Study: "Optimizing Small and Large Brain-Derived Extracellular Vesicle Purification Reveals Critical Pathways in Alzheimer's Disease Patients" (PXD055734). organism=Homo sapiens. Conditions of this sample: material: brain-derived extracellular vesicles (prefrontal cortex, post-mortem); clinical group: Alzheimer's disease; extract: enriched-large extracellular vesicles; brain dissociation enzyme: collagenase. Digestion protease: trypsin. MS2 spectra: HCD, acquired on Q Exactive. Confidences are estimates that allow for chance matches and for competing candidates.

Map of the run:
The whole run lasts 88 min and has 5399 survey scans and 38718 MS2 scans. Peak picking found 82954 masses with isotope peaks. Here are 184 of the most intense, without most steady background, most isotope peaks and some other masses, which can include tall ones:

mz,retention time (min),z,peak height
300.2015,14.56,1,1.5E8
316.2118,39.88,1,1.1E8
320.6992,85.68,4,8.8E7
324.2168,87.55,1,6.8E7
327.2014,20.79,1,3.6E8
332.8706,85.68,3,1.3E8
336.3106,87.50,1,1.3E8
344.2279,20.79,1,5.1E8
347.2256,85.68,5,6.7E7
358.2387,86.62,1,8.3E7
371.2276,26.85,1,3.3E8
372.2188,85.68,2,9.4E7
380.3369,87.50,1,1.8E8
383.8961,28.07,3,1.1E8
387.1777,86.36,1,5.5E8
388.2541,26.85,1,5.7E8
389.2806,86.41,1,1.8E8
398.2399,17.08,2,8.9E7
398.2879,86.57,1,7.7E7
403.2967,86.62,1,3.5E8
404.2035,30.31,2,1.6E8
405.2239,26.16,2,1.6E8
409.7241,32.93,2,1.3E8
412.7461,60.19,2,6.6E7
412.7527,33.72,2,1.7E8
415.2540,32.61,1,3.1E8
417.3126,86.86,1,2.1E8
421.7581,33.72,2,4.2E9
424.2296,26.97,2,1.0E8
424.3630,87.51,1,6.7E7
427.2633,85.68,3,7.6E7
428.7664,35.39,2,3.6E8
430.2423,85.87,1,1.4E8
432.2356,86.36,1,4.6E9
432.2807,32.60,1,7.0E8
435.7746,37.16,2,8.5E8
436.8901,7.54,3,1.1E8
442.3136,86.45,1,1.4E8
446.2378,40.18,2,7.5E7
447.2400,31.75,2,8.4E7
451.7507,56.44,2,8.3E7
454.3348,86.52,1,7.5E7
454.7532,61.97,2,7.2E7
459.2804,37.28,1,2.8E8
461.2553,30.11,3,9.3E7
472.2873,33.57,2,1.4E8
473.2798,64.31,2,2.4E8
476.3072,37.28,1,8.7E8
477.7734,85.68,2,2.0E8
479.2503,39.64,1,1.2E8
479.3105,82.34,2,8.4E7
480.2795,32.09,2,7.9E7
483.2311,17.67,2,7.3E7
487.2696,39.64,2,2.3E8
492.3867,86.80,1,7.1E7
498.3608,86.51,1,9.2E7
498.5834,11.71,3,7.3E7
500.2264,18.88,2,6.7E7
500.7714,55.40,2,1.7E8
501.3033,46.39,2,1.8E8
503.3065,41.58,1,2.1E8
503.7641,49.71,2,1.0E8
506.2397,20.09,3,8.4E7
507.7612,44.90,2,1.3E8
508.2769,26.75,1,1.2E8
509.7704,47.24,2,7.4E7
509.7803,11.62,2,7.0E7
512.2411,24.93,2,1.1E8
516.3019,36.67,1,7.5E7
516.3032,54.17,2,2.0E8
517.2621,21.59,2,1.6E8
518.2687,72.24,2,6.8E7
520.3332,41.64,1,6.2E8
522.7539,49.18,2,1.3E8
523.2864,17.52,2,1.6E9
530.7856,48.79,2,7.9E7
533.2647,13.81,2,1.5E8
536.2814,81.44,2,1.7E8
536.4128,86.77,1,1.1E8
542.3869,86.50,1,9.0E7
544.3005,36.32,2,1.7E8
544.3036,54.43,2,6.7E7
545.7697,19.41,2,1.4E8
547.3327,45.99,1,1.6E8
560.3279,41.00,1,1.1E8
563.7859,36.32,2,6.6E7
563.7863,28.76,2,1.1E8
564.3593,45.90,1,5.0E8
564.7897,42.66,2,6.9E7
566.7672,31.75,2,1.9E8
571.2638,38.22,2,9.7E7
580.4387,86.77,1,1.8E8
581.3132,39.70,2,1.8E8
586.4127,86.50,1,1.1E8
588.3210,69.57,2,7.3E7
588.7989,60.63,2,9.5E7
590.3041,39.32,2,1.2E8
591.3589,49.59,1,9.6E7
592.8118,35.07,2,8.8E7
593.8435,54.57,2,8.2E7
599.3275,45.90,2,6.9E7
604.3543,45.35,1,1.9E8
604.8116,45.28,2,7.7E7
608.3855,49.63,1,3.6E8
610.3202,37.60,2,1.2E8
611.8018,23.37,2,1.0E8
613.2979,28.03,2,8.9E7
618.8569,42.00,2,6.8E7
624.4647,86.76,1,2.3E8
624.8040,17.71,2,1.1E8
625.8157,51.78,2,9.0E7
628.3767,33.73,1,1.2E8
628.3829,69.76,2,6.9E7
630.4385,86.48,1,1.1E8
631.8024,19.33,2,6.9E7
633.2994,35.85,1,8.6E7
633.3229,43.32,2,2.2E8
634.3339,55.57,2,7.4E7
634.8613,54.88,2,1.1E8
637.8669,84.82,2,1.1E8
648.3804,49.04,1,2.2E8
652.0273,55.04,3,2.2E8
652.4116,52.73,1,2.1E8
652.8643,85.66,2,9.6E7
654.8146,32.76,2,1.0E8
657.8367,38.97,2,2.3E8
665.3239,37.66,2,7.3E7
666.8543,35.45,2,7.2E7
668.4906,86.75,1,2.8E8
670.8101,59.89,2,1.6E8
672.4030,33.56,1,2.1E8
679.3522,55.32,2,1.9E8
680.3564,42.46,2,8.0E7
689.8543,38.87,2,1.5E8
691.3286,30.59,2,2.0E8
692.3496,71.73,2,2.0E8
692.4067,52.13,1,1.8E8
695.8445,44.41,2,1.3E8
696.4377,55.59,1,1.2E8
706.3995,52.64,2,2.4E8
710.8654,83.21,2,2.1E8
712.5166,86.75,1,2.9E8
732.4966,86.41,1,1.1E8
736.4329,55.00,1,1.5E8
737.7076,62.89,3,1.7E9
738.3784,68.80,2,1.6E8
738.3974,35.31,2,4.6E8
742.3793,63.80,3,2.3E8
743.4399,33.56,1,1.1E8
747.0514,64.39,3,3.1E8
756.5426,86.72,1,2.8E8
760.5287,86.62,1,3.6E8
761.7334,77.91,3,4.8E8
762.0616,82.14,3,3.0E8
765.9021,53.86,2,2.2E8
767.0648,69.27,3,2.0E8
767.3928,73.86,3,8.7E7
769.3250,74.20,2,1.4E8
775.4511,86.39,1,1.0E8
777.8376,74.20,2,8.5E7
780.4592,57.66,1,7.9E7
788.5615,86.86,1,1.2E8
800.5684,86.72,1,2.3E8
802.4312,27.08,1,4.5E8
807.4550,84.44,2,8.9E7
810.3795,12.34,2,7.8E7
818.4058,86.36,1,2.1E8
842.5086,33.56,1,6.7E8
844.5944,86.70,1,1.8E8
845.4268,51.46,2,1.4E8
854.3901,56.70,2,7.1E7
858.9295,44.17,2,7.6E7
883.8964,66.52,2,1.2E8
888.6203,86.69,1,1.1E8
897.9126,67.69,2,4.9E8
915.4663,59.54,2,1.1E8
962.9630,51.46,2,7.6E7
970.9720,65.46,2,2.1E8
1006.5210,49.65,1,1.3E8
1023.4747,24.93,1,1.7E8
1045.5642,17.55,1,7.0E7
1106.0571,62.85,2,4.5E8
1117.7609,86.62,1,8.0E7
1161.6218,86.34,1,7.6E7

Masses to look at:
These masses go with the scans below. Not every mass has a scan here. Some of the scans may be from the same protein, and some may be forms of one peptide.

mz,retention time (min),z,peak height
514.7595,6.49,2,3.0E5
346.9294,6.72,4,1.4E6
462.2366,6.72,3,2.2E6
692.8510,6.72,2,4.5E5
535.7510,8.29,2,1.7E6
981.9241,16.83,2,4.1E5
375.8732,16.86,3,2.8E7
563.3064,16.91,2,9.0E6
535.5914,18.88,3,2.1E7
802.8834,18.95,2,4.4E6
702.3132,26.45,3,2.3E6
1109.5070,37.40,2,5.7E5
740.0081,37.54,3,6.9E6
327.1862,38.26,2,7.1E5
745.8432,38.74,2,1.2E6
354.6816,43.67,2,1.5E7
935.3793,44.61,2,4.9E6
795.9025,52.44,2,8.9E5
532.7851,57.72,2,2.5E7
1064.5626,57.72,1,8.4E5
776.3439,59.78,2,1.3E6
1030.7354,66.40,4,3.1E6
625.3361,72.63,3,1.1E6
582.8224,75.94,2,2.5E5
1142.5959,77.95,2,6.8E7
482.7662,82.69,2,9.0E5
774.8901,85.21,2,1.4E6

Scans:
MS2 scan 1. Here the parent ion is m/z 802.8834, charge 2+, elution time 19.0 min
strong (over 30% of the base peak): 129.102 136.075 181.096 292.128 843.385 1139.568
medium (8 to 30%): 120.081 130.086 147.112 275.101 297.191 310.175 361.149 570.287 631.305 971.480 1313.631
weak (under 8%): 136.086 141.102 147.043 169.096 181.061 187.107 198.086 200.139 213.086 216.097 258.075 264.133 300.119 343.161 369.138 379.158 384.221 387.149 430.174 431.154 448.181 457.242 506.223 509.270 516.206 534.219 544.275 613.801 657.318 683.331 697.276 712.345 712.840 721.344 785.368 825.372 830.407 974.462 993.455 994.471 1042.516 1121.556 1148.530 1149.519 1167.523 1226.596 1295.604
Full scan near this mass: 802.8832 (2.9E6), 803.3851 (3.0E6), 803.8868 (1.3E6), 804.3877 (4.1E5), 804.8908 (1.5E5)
Annotation: y1 (147.112), y2 (310.175), y3 (457.242), y4 (544.275), y5 (631.305), y7 (843.385), y8 (971.480), y9 (1042.516), y10 (1139.568), y10 2+ (570.287), y11 (1226.596), y11 2+ (613.801), y12 (1313.631), y12 2+ (657.318), y13 2+ (721.344), b2 (292.128), b3 (379.158), b9 (974.462), y1-H2O (129.102), y1-NH3 (130.086), y7-H2O (825.372), y10-H2O (1121.556), y13-H2O 2+ (712.345), y13-NH3 2+ (712.840), b2-NH3 (275.101), b3-H2O (361.149), b4-H2O (448.181), a2 (264.133), int PA-CO (141.102), int PA (169.096), int QS-H2O (198.086), int AK (200.139), int PD (213.086), int QS (216.097), int PAK (297.191), int PDS (300.119), int SSPA (343.161), int SPAK (384.221), int PDSS (387.149), int PAKPD (509.270), int PDSSF (534.219), int PDSSFY (697.276), Imm-F (120.081), Imm-Y (136.075)
Candidate peptides: {"YQSSPAKPDSSFYK": "99%"}
Protein: Band 3 anion transport protein (SLC4A1, P02730)

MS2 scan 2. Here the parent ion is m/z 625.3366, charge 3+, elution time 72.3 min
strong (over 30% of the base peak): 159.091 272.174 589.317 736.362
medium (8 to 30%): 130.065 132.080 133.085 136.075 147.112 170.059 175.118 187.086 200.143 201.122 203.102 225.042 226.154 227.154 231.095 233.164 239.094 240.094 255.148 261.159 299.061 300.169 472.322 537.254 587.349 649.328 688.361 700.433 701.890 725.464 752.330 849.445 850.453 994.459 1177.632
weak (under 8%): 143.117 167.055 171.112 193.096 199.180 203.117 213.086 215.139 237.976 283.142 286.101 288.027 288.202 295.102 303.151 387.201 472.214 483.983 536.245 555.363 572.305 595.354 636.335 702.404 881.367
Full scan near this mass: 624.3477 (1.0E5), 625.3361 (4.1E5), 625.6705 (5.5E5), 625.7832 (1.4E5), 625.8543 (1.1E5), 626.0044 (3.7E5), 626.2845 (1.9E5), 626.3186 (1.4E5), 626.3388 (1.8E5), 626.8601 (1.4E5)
Annotation: y1 (175.118), y2 (288.202), y4 (472.322), y5 (587.349), y6 (700.433), y11 (1177.632), y11 2+ (589.317), y13 2+ (701.890), b2 (171.112), b4 (472.214), a2 (143.117), Imm-W (159.091)
Candidate peptides: {"LGWDPKPGEGHLDALLR": "99%"}
Protein: Puromycin-sensitive aminopeptidase (NPEPPS, P55786)

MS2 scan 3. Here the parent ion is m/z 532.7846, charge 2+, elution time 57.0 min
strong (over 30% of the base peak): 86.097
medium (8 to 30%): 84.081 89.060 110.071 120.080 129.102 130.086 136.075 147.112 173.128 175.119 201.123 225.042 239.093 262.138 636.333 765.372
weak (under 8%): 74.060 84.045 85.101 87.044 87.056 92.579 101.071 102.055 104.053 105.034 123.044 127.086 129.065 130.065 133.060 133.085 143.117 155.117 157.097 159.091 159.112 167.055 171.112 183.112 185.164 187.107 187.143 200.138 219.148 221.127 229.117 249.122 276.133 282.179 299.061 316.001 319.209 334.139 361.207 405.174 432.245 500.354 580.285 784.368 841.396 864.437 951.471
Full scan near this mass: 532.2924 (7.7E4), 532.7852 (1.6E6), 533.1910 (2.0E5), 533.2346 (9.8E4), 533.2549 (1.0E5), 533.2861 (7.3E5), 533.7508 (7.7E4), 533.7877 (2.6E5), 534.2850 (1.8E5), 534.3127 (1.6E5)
Annotation: y1 (147.112), y2 (262.138), y3 (361.207), y4 (432.245), y6 (636.333), y7 (765.372), y8 (864.437), y9 (951.471), b2 (201.123), y1-H2O (129.102), y1-NH3 (130.086), b2-H2O (183.112), b3-H2O (282.179), a2 (173.128), int AV-CO (143.117), int SV-CO (159.112), int AV (171.112), int SV (187.107), int VE (229.117), int GFA (276.133), int EGF (334.139), int EGFA (405.174), Imm-E-H2O (84.045), Imm-K-NH3 (84.081), Imm-L/I (86.097), Imm-E (102.055), Imm-F (120.080)
Candidate peptides: {"LSVEGFAVDK": "99%"}
Protein: Puromycin-sensitive aminopeptidase (NPEPPS, P55786)

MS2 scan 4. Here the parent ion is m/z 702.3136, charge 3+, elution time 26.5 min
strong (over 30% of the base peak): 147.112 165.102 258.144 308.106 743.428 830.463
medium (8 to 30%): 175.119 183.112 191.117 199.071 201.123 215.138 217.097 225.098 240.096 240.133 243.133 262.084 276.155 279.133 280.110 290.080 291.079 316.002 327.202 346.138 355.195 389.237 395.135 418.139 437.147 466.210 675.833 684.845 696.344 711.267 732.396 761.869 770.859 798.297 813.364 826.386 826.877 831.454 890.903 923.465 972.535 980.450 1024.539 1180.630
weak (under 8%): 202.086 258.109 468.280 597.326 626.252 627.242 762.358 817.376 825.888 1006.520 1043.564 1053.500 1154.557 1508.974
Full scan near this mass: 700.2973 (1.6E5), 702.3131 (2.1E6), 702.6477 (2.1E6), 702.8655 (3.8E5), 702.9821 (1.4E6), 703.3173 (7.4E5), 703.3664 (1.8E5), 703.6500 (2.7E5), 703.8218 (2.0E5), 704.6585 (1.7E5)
Annotation: y1 (147.112), y2 (276.155), y3 (389.237), y7 (743.428), y8 (830.463), y10 (1024.539), y14 2+ (684.845), y16 2+ (770.859), b2 (308.106), b3 (437.147), y2-H2O (258.144), y10-H2O (1006.520), y14-H2O 2+ (675.833), y17-H2O 2+ (825.888), y17-NH3 2+ (826.386), y18-NH3 2+ (890.903), a2 (280.110), int LE-CO (215.138), int HS (225.098), int EQ-H2O (240.096), int LE (243.133), int EQ (258.109), int C(+57.02)E-CO (262.084), int C(+57.02)E (290.080), int PSGI (355.195), int C(+57.02)EQ (418.139), int PSGIL (468.280), int PSGILE (597.326)
Candidate peptides: {"FC(+57.02)EQGDGGTEGHSPSGILEK": "99%"}
Protein: Band 3 anion transport protein (SLC4A1, P02730)

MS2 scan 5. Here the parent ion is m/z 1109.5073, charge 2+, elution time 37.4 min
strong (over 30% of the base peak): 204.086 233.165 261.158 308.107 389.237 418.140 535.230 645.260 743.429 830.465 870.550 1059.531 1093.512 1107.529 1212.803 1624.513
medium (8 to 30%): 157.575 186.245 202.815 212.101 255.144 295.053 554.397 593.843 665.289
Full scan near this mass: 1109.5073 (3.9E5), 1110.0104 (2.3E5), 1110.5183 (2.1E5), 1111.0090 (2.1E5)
Relative to scan 4, this peptide measures about 113.08 Da heavier. Recurring here: scan 4's y3, y7 and y8.
Annotation: y3 (389.237), y7 (743.429), y8 (830.465), b2 (261.158), a2 (233.165), int C(+57.02)EQ (418.140)
Candidate peptides: {"LFC(+57.02)EQGDGGTEGHSPSGILEK": "60%", "another sequence or form": "40%"}
Protein: Band 3 anion transport protein (SLC4A1, P02730), if the peptide is right

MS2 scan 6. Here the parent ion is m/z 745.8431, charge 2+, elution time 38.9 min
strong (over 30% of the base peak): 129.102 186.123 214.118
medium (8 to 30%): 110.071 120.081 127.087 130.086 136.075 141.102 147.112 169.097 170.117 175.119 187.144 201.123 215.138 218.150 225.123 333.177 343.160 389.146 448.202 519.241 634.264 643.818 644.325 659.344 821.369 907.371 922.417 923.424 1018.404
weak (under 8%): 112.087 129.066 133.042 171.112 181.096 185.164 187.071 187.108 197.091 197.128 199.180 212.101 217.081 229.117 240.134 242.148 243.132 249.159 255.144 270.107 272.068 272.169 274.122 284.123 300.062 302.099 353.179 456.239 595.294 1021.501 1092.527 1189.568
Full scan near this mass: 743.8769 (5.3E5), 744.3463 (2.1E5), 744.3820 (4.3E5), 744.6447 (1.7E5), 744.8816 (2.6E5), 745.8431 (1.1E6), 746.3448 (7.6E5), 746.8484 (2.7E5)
Annotation: y1 (147.112), y2 (218.150), y3 (333.177), y4 (448.202), y5 (519.241), y6 (634.264), y8 (907.371), b2 (214.118), b3 (343.160), b4 (456.239), y1-H2O (129.102), y1-NH3 (130.086), y2-NH3 (201.123), y9-NH3 (1018.404), b2-NH3 (197.091), a2 (186.123), int DA (187.071), int EL-CO (215.138), int EL-H2O (225.123), int VE (229.117), int LQ (242.148), int EL (243.132), int C(+57.02)L (274.122), int DAD (302.099), int C(+57.02)LD (389.146), Imm-C(cam) (133.042)
Candidate peptides: {"NVELQC(+57.02)LDADDAK": "99%"}
Protein: Band 3 anion transport protein (SLC4A1, P02730)

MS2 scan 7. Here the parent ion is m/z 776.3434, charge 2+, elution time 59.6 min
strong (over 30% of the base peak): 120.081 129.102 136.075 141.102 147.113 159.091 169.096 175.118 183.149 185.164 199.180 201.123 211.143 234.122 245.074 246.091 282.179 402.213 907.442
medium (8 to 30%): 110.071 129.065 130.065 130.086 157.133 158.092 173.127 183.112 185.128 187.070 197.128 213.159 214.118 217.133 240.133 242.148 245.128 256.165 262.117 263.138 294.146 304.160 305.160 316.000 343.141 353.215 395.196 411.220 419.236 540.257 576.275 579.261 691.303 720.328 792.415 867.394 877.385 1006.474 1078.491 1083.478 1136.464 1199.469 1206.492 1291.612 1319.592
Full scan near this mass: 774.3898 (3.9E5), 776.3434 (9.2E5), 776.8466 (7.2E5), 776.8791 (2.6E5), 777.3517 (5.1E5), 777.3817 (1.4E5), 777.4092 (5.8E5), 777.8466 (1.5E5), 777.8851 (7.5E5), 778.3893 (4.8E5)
Annotation: y1 (147.113), y2 (294.146), y3 (395.196), y9 (1199.469), b2 (169.096), b3 (282.179), b4 (353.215), y1-H2O (129.102), y1-NH3 (130.086), y5-CH4SO (576.275), y6-CH4SO (691.303), y7-CH4SO (877.385), y11-CH4SO (1319.592), a2 (141.102), int PLAE (411.220), Imm-W (159.091)
Candidate peptides: {"APLAEEWDNMTM(+15.99)K": "95%"}
Protein: Amine oxidase [flavin-containing] B (MAOB, P27338)

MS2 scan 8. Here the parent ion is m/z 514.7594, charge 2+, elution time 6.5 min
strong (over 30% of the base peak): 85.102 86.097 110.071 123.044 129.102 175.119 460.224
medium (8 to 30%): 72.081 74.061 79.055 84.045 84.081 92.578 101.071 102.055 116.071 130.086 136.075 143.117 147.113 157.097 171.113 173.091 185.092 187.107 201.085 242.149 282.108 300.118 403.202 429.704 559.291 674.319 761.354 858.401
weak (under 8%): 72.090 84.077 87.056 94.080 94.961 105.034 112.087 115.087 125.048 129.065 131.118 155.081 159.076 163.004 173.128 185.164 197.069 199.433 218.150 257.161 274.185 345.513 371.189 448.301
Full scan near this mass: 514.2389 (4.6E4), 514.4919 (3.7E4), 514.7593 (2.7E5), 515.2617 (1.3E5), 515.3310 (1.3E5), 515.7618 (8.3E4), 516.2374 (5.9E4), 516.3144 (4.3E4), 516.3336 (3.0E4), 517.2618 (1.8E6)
Annotation: y1 (175.119), y5 (403.202), y6 (460.224), y7 (559.291), y8 (674.319), y9 (761.354), y10 (858.401), y10 2+ (429.704), b2 (171.113), a2 (143.117), int PSD-H2O (282.108), int PSD (300.118), Imm-V (72.081), Imm-R-NH3 (112.087)
Candidate peptides: {"VAPSDVGGGGGR": "99%"}
Protein: Contactin-1 (CNTN1, Q12860)

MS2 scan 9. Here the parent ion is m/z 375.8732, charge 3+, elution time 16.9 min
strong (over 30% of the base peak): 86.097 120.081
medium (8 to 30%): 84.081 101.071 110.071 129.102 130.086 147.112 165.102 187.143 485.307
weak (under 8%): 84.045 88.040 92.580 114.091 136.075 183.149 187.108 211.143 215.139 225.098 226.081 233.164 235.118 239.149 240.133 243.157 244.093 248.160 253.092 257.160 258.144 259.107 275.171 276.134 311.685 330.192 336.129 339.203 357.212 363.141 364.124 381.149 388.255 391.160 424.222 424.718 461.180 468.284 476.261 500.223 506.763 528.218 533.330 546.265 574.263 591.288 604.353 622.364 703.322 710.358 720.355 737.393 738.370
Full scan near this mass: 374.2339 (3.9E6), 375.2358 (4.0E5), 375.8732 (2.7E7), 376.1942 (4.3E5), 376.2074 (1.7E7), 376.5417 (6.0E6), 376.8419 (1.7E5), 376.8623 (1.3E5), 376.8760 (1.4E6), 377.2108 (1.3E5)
Annotation: y1 (147.112), y2 (275.171), y3 (388.255), y4 (485.307), y4 2+ (243.157), y5 (622.364), y5 2+ (311.685), y6 (737.393), y8 2+ (506.763), y1-H2O (129.102), y1-NH3 (130.086), y2-H2O (257.160), y2-NH3 (258.144), y4-NH3 (468.284), y7-H2O 2+ (424.222), y7-NH3 2+ (424.718), a2 (233.164), int PL-CO (183.149), int PL (211.143), int DH-CO (225.098), int HP (235.118), int QD (244.093), int DH (253.092), int FQ (276.134), int PLQ (339.203), int QDH (381.149), int FQD (391.160), int HPLQ (476.261), int FQDH (528.218), Imm-Q-NH3 (84.045), Imm-K-NH3 (84.081), Imm-L/I (86.097), Imm-D (88.040), Imm-Q (101.071), Imm-H (110.071), Imm-F (120.081)
Candidate peptides: {"IFQDHPLQK": "99%"}
Protein: Band 3 anion transport protein (SLC4A1, P02730)

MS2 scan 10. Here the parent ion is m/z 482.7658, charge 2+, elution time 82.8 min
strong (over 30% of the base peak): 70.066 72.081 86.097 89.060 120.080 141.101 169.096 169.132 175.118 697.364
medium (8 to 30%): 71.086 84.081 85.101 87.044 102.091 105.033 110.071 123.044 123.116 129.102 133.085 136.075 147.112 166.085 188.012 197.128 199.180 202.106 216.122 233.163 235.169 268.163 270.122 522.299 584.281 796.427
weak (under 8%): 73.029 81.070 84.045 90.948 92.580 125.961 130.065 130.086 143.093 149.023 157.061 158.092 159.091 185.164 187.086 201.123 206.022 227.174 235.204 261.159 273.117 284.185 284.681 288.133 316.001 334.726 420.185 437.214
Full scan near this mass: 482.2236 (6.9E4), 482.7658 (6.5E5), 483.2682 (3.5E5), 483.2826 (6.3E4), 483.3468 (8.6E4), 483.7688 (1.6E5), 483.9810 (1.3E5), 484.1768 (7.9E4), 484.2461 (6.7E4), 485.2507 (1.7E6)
Annotation: y1 (175.118), y3 (437.214), y4 (584.281), y5 (697.364), y6 (796.427), b2 (169.096), b3 (268.163), y1-NH3 (158.092), y2-NH3 (273.117), y3-NH3 (420.185), a2 (141.101), int PV-CO (169.132), int PV (197.128), int LF-CO (233.163), int LF (261.159), Imm-P (70.066), Imm-V (72.081), Imm-L/I (86.097), Imm-F (120.080)
Candidate peptides: {"APVLFFDR": "99%"}
Protein: ATP-binding cassette sub-family C member 4 (ABCC4, O15439)

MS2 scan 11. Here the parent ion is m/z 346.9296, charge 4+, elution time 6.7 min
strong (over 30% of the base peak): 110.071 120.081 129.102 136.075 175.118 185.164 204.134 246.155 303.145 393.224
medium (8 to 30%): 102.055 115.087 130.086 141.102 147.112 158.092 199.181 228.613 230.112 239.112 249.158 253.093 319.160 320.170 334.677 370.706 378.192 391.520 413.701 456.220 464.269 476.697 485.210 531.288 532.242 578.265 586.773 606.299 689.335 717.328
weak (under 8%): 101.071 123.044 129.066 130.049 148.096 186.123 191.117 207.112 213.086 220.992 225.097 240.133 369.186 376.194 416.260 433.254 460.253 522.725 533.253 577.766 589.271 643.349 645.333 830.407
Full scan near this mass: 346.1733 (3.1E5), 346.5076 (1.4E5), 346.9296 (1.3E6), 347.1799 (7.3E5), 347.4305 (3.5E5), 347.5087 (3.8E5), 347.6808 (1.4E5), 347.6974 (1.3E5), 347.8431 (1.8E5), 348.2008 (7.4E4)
Annotation: y1 (147.112), y2 (204.134), y3 (319.160), y4 (456.220), y4 2+ (228.613), y10 2+ (586.773), y10 3+ (391.520), y1-H2O (129.102), y1-NH3 (130.086), y2-H2O (186.123), y10-H2O 2+ (577.766), y10-NH3 2+ (578.265), a2 (185.164), int RPD (369.186), int LYR (433.254), Imm-Q (101.071), Imm-H (110.071), Imm-Y (136.075)
Candidate peptides: {"VLYRPDGQHDGK": "90%"}
Protein: Contactin-1 (CNTN1, Q12860)

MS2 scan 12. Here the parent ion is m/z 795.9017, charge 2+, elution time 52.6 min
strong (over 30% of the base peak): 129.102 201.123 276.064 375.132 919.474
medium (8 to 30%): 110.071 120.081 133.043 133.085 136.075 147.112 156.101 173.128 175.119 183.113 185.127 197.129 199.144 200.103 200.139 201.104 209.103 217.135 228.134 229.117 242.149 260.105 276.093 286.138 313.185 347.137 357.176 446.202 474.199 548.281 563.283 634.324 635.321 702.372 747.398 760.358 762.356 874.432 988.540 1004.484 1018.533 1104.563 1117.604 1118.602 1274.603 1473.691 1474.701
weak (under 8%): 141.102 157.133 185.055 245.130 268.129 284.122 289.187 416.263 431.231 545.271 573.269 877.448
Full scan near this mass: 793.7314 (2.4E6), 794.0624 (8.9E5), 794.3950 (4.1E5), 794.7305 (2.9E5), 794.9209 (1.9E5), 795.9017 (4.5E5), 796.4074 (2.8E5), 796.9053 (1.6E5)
Annotation: y1 (147.112), y3 (289.187), y6 (548.281), y7 (635.321), y11 (919.474), y12 (1018.533), y13 (1117.604), b2 (276.064), b3 (375.132), b4 (474.199), b5 (573.269), y1-H2O (129.102), y2-H2O (200.139), y2-NH3 (201.123), a1 (133.043), a3 (347.137), a4 (446.202), a5 (545.271), int VV (199.144), int GGI (228.134), int GMA (260.105), int VVGG (313.185), y13 isotope (1118.602)
Candidate peptides: {"C(+57.02)DVVVVGGGISGMAAAK": "99%"}
Protein: Amine oxidase [flavin-containing] B (MAOB, P27338)

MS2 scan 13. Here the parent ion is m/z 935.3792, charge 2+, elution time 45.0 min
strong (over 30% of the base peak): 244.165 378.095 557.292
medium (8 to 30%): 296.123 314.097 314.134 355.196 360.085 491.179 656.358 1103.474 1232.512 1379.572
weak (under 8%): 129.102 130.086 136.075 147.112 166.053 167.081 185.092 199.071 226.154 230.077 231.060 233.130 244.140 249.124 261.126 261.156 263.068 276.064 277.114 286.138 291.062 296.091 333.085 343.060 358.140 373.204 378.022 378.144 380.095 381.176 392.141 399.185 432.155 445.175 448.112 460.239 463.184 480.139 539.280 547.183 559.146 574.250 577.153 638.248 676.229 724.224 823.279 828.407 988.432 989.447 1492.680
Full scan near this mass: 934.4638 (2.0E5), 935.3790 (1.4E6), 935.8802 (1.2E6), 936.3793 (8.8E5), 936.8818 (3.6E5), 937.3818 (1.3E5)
Annotation: y1 (147.112), y2 (244.165), y3 (373.204), y4 (460.239), y5 (557.292), y6 (656.358), y8 (828.407), y9 (988.432), y11 (1232.512), y12 (1379.572), b2 (231.060), b3 (378.095), b4 (491.179), b5 (638.248), y1-H2O (129.102), y1-NH3 (130.086), y2-H2O (226.154), y3-H2O (355.196), y5-H2O (539.280), b3-CH4SO (314.097), b3-H2O (360.085), b5-CH4SO (574.250), a4 (463.184), int PS-H2O (167.081), int PS (185.092), int M(+15.99)I-CO (233.130), int M(+15.99)I (261.126), int DM(+15.99) (263.068), int DC(+57.02) (276.064), int PSE-H2O (296.123), int PSE (314.134), int DC(+57.02)G (333.085), int FED (392.141), int DVPS (399.185), int C(+57.02)GDV (432.155), int DC(+57.02)GD (448.112)
Candidate peptides: {"DDM(+15.99)IFEDC(+57.02)GDVPSEPK": "99%"}
Protein: Sodium/potassium-transporting ATPase subunit beta-1 (ATP1B1, P05026)

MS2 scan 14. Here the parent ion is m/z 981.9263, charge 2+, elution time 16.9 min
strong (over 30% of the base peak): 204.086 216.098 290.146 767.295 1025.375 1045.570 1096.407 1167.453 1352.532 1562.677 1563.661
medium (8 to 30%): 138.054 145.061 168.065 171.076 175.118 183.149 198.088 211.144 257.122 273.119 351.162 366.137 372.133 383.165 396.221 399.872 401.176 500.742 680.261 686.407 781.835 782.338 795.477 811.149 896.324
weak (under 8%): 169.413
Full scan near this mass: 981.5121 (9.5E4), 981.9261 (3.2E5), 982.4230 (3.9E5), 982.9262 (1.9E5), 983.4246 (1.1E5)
Annotation: y1 (175.118), y5 (680.261), y6 (767.295), y7 (896.324), y8 (1025.375), y9 (1096.407), y10 (1167.453), y12 (1352.532), y14 (1562.677), y14 2+ (781.835), b2 (145.061), b3 (216.098), b4 (273.119), b5 (401.176), b3-H2O (198.088), b5-H2O (383.165), int PL-CO (183.149), int PL (211.144), int AGQ (257.122), int GQPL (396.221), y14 2+ isotope (782.338)
Candidate peptides: {"SGAGQPLGQAAEESNC(+57.02)C(+57.02)AR": "99%"}
Protein: Phospholipid scramblase 3 (PLSCR3, Q9NRY6)

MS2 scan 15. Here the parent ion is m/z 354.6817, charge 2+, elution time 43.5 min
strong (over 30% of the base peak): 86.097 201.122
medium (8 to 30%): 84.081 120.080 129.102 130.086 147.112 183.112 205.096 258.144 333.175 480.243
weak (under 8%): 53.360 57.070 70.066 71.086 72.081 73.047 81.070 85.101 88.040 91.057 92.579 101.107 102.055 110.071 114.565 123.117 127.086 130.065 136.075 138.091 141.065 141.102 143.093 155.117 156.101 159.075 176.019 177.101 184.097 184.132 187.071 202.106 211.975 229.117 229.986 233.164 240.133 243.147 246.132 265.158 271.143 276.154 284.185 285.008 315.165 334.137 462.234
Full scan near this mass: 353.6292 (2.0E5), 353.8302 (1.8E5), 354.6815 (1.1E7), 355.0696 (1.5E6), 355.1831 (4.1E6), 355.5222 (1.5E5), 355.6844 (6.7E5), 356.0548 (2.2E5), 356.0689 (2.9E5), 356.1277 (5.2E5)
Annotation: y2 (265.158), b2 (201.122), b3 (258.144), b4 (315.165), b2-H2O (183.112), b3-H2O (240.133), int GE-CO (159.075), int GE (187.071), int EV (229.117), Imm-V (72.081), Imm-L/I (86.097), Imm-E (102.055), Imm-F (120.080)
Candidate peptides: {"SIGGEVF": "70%", "SIGESSK picked at isotope +1": "5%", "another sequence or form": "25%"}
Protein: Alcohol dehydrogenase 1 (ADH1, P00330, Saccharomyces cerevisiae), a common contaminant, if the peptide is right

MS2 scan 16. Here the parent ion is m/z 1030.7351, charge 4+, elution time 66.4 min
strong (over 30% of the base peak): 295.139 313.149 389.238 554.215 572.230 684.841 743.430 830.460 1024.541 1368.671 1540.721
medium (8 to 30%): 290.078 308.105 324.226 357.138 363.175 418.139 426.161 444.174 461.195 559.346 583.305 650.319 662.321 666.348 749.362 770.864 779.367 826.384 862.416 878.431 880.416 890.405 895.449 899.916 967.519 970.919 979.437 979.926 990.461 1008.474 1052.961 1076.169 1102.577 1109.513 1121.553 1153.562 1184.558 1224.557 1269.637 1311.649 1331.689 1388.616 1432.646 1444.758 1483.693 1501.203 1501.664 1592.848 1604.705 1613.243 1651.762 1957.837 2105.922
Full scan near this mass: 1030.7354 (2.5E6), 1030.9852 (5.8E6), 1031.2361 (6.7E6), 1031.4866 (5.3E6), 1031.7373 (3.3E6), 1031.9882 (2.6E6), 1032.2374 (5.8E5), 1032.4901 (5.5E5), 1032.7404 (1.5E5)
Relative to scan 4, this peptide measures about 2014.99 Da heavier. The peaks in common include that scan's y3, y7, y8, y10, y14 2+ and y16 2+.
Annotation: y3 (389.238), y5 (559.346), y7 (743.430), y8 (830.460), y9 (967.519), y10 (1024.541), y13 (1311.649), y14 (1368.671), y14 2+ (684.841), y15 (1483.693), y16 (1540.721), y16 2+ (770.864), y19 (1957.837), y19 2+ (979.437), y20 2+ (1052.961), y21 2+ (1109.513), y30 2+ (1613.243), b4 (357.138), b5 (444.174), b6 (572.230), b9 (895.449), y17-NH3 (1651.762), y17-NH3 2+ (826.384), y18-H2O 2+ (890.405), y19-NH3 2+ (970.919), b5-H2O (426.161), b6-H2O (554.215), b9-NH3 (878.431), int C(+57.02)E (290.078), int PSQ-H2O (295.139), int FC(+57.02) (308.105), int PSQ (313.149), int PLL (324.226), int PQH (363.175), int C(+57.02)EQ (418.139)
Candidate peptides: {"SGDPSQPLLPQHSSLETQLFC(+57.02)EQGDGGTEGHSPSGILEK": "90%"}
Protein: Band 3 anion transport protein (SLC4A1, P02730)

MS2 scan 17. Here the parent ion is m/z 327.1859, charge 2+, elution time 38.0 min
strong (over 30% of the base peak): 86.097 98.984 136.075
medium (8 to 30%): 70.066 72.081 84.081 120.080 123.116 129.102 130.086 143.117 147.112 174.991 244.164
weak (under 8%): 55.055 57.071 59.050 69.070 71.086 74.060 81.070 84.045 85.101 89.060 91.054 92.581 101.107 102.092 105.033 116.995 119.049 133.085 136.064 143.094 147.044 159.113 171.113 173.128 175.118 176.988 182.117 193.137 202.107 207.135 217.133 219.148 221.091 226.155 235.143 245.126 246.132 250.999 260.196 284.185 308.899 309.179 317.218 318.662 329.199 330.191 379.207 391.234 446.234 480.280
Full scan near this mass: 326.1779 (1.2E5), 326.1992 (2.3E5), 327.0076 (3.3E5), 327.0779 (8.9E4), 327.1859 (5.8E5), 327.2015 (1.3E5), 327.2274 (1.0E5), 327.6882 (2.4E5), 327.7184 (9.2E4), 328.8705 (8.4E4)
Annotation: no assignments
Candidate peptides: unidentified

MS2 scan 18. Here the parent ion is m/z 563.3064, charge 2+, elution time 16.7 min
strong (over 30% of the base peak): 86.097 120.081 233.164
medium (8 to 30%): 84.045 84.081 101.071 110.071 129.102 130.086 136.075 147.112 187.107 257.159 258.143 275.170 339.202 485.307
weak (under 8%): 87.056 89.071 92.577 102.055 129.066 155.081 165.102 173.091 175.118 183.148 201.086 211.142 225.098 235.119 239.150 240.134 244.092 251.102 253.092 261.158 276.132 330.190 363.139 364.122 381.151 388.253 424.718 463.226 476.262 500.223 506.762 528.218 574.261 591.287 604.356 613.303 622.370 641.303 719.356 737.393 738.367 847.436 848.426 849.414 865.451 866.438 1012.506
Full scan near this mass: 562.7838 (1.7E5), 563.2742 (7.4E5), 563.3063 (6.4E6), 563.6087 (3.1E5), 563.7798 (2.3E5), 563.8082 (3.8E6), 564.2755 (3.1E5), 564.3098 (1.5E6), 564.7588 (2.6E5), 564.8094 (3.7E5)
The same neutral mass as scan 9, in a different charge state and at about the same time. Recurring here: that scan's y1, y2, y3, y4, y5, y6 and y8 2+.
Annotation: y1 (147.112), y2 (275.170), y3 (388.253), y4 (485.307), y5 (622.370), y6 (737.393), y7 (865.451), y8 (1012.506), y8 2+ (506.762), b2 (261.158), b5 (641.303), y1-H2O (129.102), y1-NH3 (130.086), y2-H2O (257.159), y2-NH3 (258.143), y7-H2O (847.436), y7-NH3 (848.426), y7-NH3 2+ (424.718), a2 (233.164), a5 (613.303), int PL-CO (183.148), int PL (211.142), int DH-CO (225.098), int HP (235.119), int QD (244.092), int DH (253.092), int FQ (276.132), int PLQ (339.202), int QDH (381.151), int DHPL (463.226), int HPLQ (476.262), int FQDH (528.218), Imm-Q-NH3 (84.045), Imm-K-NH3 (84.081), Imm-L/I (86.097), Imm-Q (101.071), Imm-H (110.071), Imm-F (120.081)
Candidate peptides: {"IFQDHPLQK": "99%"}
Protein: Band 3 anion transport protein (SLC4A1, P02730)

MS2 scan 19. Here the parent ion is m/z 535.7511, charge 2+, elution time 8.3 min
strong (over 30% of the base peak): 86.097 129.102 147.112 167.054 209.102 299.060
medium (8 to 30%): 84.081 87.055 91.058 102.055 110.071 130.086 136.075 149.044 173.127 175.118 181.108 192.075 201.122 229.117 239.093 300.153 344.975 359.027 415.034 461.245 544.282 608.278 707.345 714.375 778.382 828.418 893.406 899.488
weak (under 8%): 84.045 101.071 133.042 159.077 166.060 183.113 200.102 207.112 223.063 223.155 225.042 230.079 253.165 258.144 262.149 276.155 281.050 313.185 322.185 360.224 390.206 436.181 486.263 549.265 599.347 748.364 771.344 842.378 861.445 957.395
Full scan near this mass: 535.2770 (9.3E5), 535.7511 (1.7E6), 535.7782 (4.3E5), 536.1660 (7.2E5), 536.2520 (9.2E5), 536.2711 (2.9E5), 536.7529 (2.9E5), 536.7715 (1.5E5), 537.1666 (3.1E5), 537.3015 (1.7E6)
Annotation: y1 (175.118), y2 (262.149), y3 (390.206), y4 (461.245), y5 (608.278), y6 (771.344), y7 (842.378), y8 (957.395), b2 (229.117), b3 (300.153), y5-CH4SO (544.282), y6-CH4SO (707.345), y7-CH4SO (778.382), y8-CH4SO (893.406), a2 (201.122), Imm-Q-NH3 (84.045), Imm-L/I (86.097), Imm-Q (101.071), Imm-Y (136.075)
Candidate peptides: {"IDAYM(+15.99)AQSR": "99%"}
Protein: Band 3 anion transport protein (SLC4A1, P02730)

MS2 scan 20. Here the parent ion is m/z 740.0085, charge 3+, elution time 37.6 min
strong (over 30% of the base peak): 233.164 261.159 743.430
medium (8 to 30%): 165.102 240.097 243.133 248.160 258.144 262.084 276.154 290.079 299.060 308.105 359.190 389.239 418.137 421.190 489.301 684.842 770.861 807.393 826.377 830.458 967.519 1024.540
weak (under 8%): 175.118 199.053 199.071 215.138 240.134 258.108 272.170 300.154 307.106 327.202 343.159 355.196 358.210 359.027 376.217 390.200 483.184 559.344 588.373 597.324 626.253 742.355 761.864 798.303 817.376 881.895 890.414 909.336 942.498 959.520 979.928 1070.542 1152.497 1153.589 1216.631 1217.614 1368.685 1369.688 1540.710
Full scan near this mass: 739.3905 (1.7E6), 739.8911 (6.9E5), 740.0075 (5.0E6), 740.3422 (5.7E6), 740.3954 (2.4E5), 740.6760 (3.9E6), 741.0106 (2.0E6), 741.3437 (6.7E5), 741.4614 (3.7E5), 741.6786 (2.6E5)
Relative to scan 4, the neutral mass is about 113.08 Da heavier. Recurring here: that scan's y2, y3, y7, y8, y10, y14 2+ and y16 2+. Moved by the same mass: scan 4's b2 to 421.190 (b3 here).
Annotation: y2 (276.154), y3 (389.239), y5 (559.344), y7 (743.430), y8 (830.458), y9 (967.519), y10 (1024.540), y11 (1153.589), y14 (1368.685), y14 2+ (684.842), y15 2+ (742.355), y16 (1540.710), y16 2+ (770.861), b2 (261.159), b3 (421.190), y2-H2O (258.144), y16-H2O 2+ (761.864), y17-NH3 2+ (826.377), y18-H2O 2+ (890.414), a2 (233.164), int LE-CO (215.138), int EQ-H2O (240.097), int LE (243.133), int EQ (258.108), int C(+57.02)E-CO (262.084), int C(+57.02)E (290.079), int FC(+57.02) (308.105), int PSGI (355.196), int C(+57.02)EQ (418.137), int PSGILE (597.324), y14 isotope (1369.688)
Candidate peptides: {"LFC(+57.02)EQGDGGTEGHSPSGILEK": "99%"}
Protein: Band 3 anion transport protein (SLC4A1, P02730)

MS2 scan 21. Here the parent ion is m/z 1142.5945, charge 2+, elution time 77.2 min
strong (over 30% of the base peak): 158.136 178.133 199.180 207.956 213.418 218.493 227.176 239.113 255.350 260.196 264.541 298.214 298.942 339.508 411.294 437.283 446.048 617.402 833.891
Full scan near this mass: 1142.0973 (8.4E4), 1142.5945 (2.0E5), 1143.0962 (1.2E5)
Annotation: y2 (260.196), b2 (239.113)
Candidate peptides: {"HTGFLEISQHSQEFINRLK": "60%", "another sequence or form": "40%"}
Protein: tRNA methyltransferase 10 homolog C (TRMT10C, Q7L0Y3), if the peptide is right

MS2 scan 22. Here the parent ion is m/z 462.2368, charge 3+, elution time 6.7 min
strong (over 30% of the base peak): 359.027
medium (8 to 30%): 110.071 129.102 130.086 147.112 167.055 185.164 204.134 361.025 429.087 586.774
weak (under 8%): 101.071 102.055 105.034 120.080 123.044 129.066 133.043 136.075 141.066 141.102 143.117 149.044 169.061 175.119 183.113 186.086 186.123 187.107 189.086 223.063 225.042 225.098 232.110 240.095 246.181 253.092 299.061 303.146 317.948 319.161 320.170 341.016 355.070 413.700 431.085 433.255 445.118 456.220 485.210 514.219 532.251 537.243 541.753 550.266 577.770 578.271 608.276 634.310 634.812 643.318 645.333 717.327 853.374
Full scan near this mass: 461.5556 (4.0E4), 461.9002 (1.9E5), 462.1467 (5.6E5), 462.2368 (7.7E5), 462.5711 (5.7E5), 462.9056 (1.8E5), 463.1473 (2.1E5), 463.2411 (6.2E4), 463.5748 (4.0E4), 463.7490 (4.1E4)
Same neutral mass as scan 11, at another charge and at about the same time. Recurring here: that scan's y1, y2, y3, y4 and y10 2+.
Annotation: y1 (147.112), y2 (204.134), y3 (319.161), y4 (456.220), y8 (853.374), y10 2+ (586.774), y11 2+ (643.318), y1-H2O (129.102), y1-NH3 (130.086), y2-H2O (186.123), y2-NH3 (187.107), y10-H2O 2+ (577.770), y11-H2O 2+ (634.310), y11-NH3 2+ (634.812), a2 (185.164), int LYR (433.255), int YRPD (532.251), Imm-Q (101.071), Imm-H (110.071), Imm-Y (136.075), y10-H2O 2+ isotope (578.271)
Candidate peptides: {"VLYRPDGQHDGK": "99%"}
Protein: Contactin-1 (CNTN1, Q12860)

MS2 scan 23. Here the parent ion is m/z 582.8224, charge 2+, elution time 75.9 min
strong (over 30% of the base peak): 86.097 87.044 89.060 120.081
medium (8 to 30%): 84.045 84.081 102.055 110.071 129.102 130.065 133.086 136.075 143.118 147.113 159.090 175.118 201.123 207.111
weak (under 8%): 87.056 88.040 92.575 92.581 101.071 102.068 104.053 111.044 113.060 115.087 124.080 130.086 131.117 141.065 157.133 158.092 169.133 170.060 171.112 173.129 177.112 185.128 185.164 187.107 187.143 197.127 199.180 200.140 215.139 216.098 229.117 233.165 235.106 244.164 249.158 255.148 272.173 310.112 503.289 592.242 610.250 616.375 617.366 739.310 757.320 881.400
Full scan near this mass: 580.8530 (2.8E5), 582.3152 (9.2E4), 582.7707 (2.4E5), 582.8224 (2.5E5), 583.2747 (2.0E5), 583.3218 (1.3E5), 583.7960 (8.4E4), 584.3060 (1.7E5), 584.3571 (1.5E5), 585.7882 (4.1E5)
Annotation: y1 (175.118), y4 (503.289), y5 (616.375), b2 (235.106), y1-NH3 (158.092), a2 (207.111), Imm-L/I (86.097), Imm-N (87.056), Imm-F (120.081)
Candidate peptides: {"SFSNLITNLR": "90%"}
Protein: ATP-binding cassette sub-family C member 4 (ABCC4, O15439)

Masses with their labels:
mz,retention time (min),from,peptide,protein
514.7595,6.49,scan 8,VAPSDVGGGGGR,CNTN1
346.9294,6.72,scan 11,VLYRPDGQHDGK,CNTN1
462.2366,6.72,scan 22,VLYRPDGQHDGK,CNTN1
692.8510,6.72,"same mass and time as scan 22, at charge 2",VLYRPDGQHDGK,CNTN1
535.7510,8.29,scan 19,IDAYM(+15.99)AQSR,SLC4A1
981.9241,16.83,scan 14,SGAGQPLGQAAEESNC(+57.02)C(+57.02)AR,PLSCR3
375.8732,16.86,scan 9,IFQDHPLQK,SLC4A1
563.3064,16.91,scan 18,IFQDHPLQK,SLC4A1
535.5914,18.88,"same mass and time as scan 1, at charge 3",YQSSPAKPDSSFYK,SLC4A1
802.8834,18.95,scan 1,YQSSPAKPDSSFYK,SLC4A1
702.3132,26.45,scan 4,FC(+57.02)EQGDGGTEGHSPSGILEK,SLC4A1
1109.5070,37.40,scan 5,LFC(+57.02)EQGDGGTEGHSPSGILEK (uncertain),"SLC4A1, if the peptide is right"
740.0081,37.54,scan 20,LFC(+57.02)EQGDGGTEGHSPSGILEK,SLC4A1
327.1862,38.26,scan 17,unknown,-
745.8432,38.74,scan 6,NVELQC(+57.02)LDADDAK,SLC4A1
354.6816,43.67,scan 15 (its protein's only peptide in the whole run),SIGGEVF (uncertain),"ADH1 of Saccharomyces cerevisiae, a contaminant, if the peptide is right (rests on one peptide)"
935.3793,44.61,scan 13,DDM(+15.99)IFEDC(+57.02)GDVPSEPK,ATP1B1
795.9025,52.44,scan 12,C(+57.02)DVVVVGGGISGMAAAK,MAOB
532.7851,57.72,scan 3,LSVEGFAVDK,NPEPPS
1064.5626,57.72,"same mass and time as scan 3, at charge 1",LSVEGFAVDK,NPEPPS
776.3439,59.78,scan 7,APLAEEWDNMTM(+15.99)K,MAOB
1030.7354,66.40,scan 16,SGDPSQPLLPQHSSLETQLFC(+57.02)EQGDGGTEGHSPSGILEK,SLC4A1
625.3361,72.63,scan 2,LGWDPKPGEGHLDALLR,NPEPPS
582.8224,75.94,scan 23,SFSNLITNLR,ABCC4
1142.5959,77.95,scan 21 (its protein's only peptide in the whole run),HTGFLEISQHSQEFINRLK (uncertain),"TRMT10C, if the peptide is right (rests on one peptide)"
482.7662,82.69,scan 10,APVLFFDR,ABCC4
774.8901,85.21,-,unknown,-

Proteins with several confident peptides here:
- Scans 1, 4, 6, 9, 16, 18, 19 and 20: 7 peptides of Band 3 anion transport protein (SLC4A1, P02730). These scans cover residues 181-219, 296-304, 347-360, 543-551 and 880-892 of its 911 residues. Scan 5 may belong here too.
- Scans 2 and 3: 2 peptides of Puromycin-sensitive aminopeptidase (NPEPPS, P55786). These scans cover residues 690-706 and 854-863 of its 919 residues.
- Scans 7 and 12: 2 peptides of Amine oxidase [flavin-containing] B (MAOB, P27338). These scans cover residues 5-21 and 137-149 of its 520 residues.
- Scans 8, 11 and 22: 2 peptides of Contactin-1 (CNTN1, Q12860). These scans cover residues 708-719 and 942-953 of its 1018 residues.
- Scans 10 and 23: 2 peptides of ATP-binding cassette sub-family C member 4 (ABCC4, O15439). These scans cover residues 294-303 and 808-815 of its 1325 residues.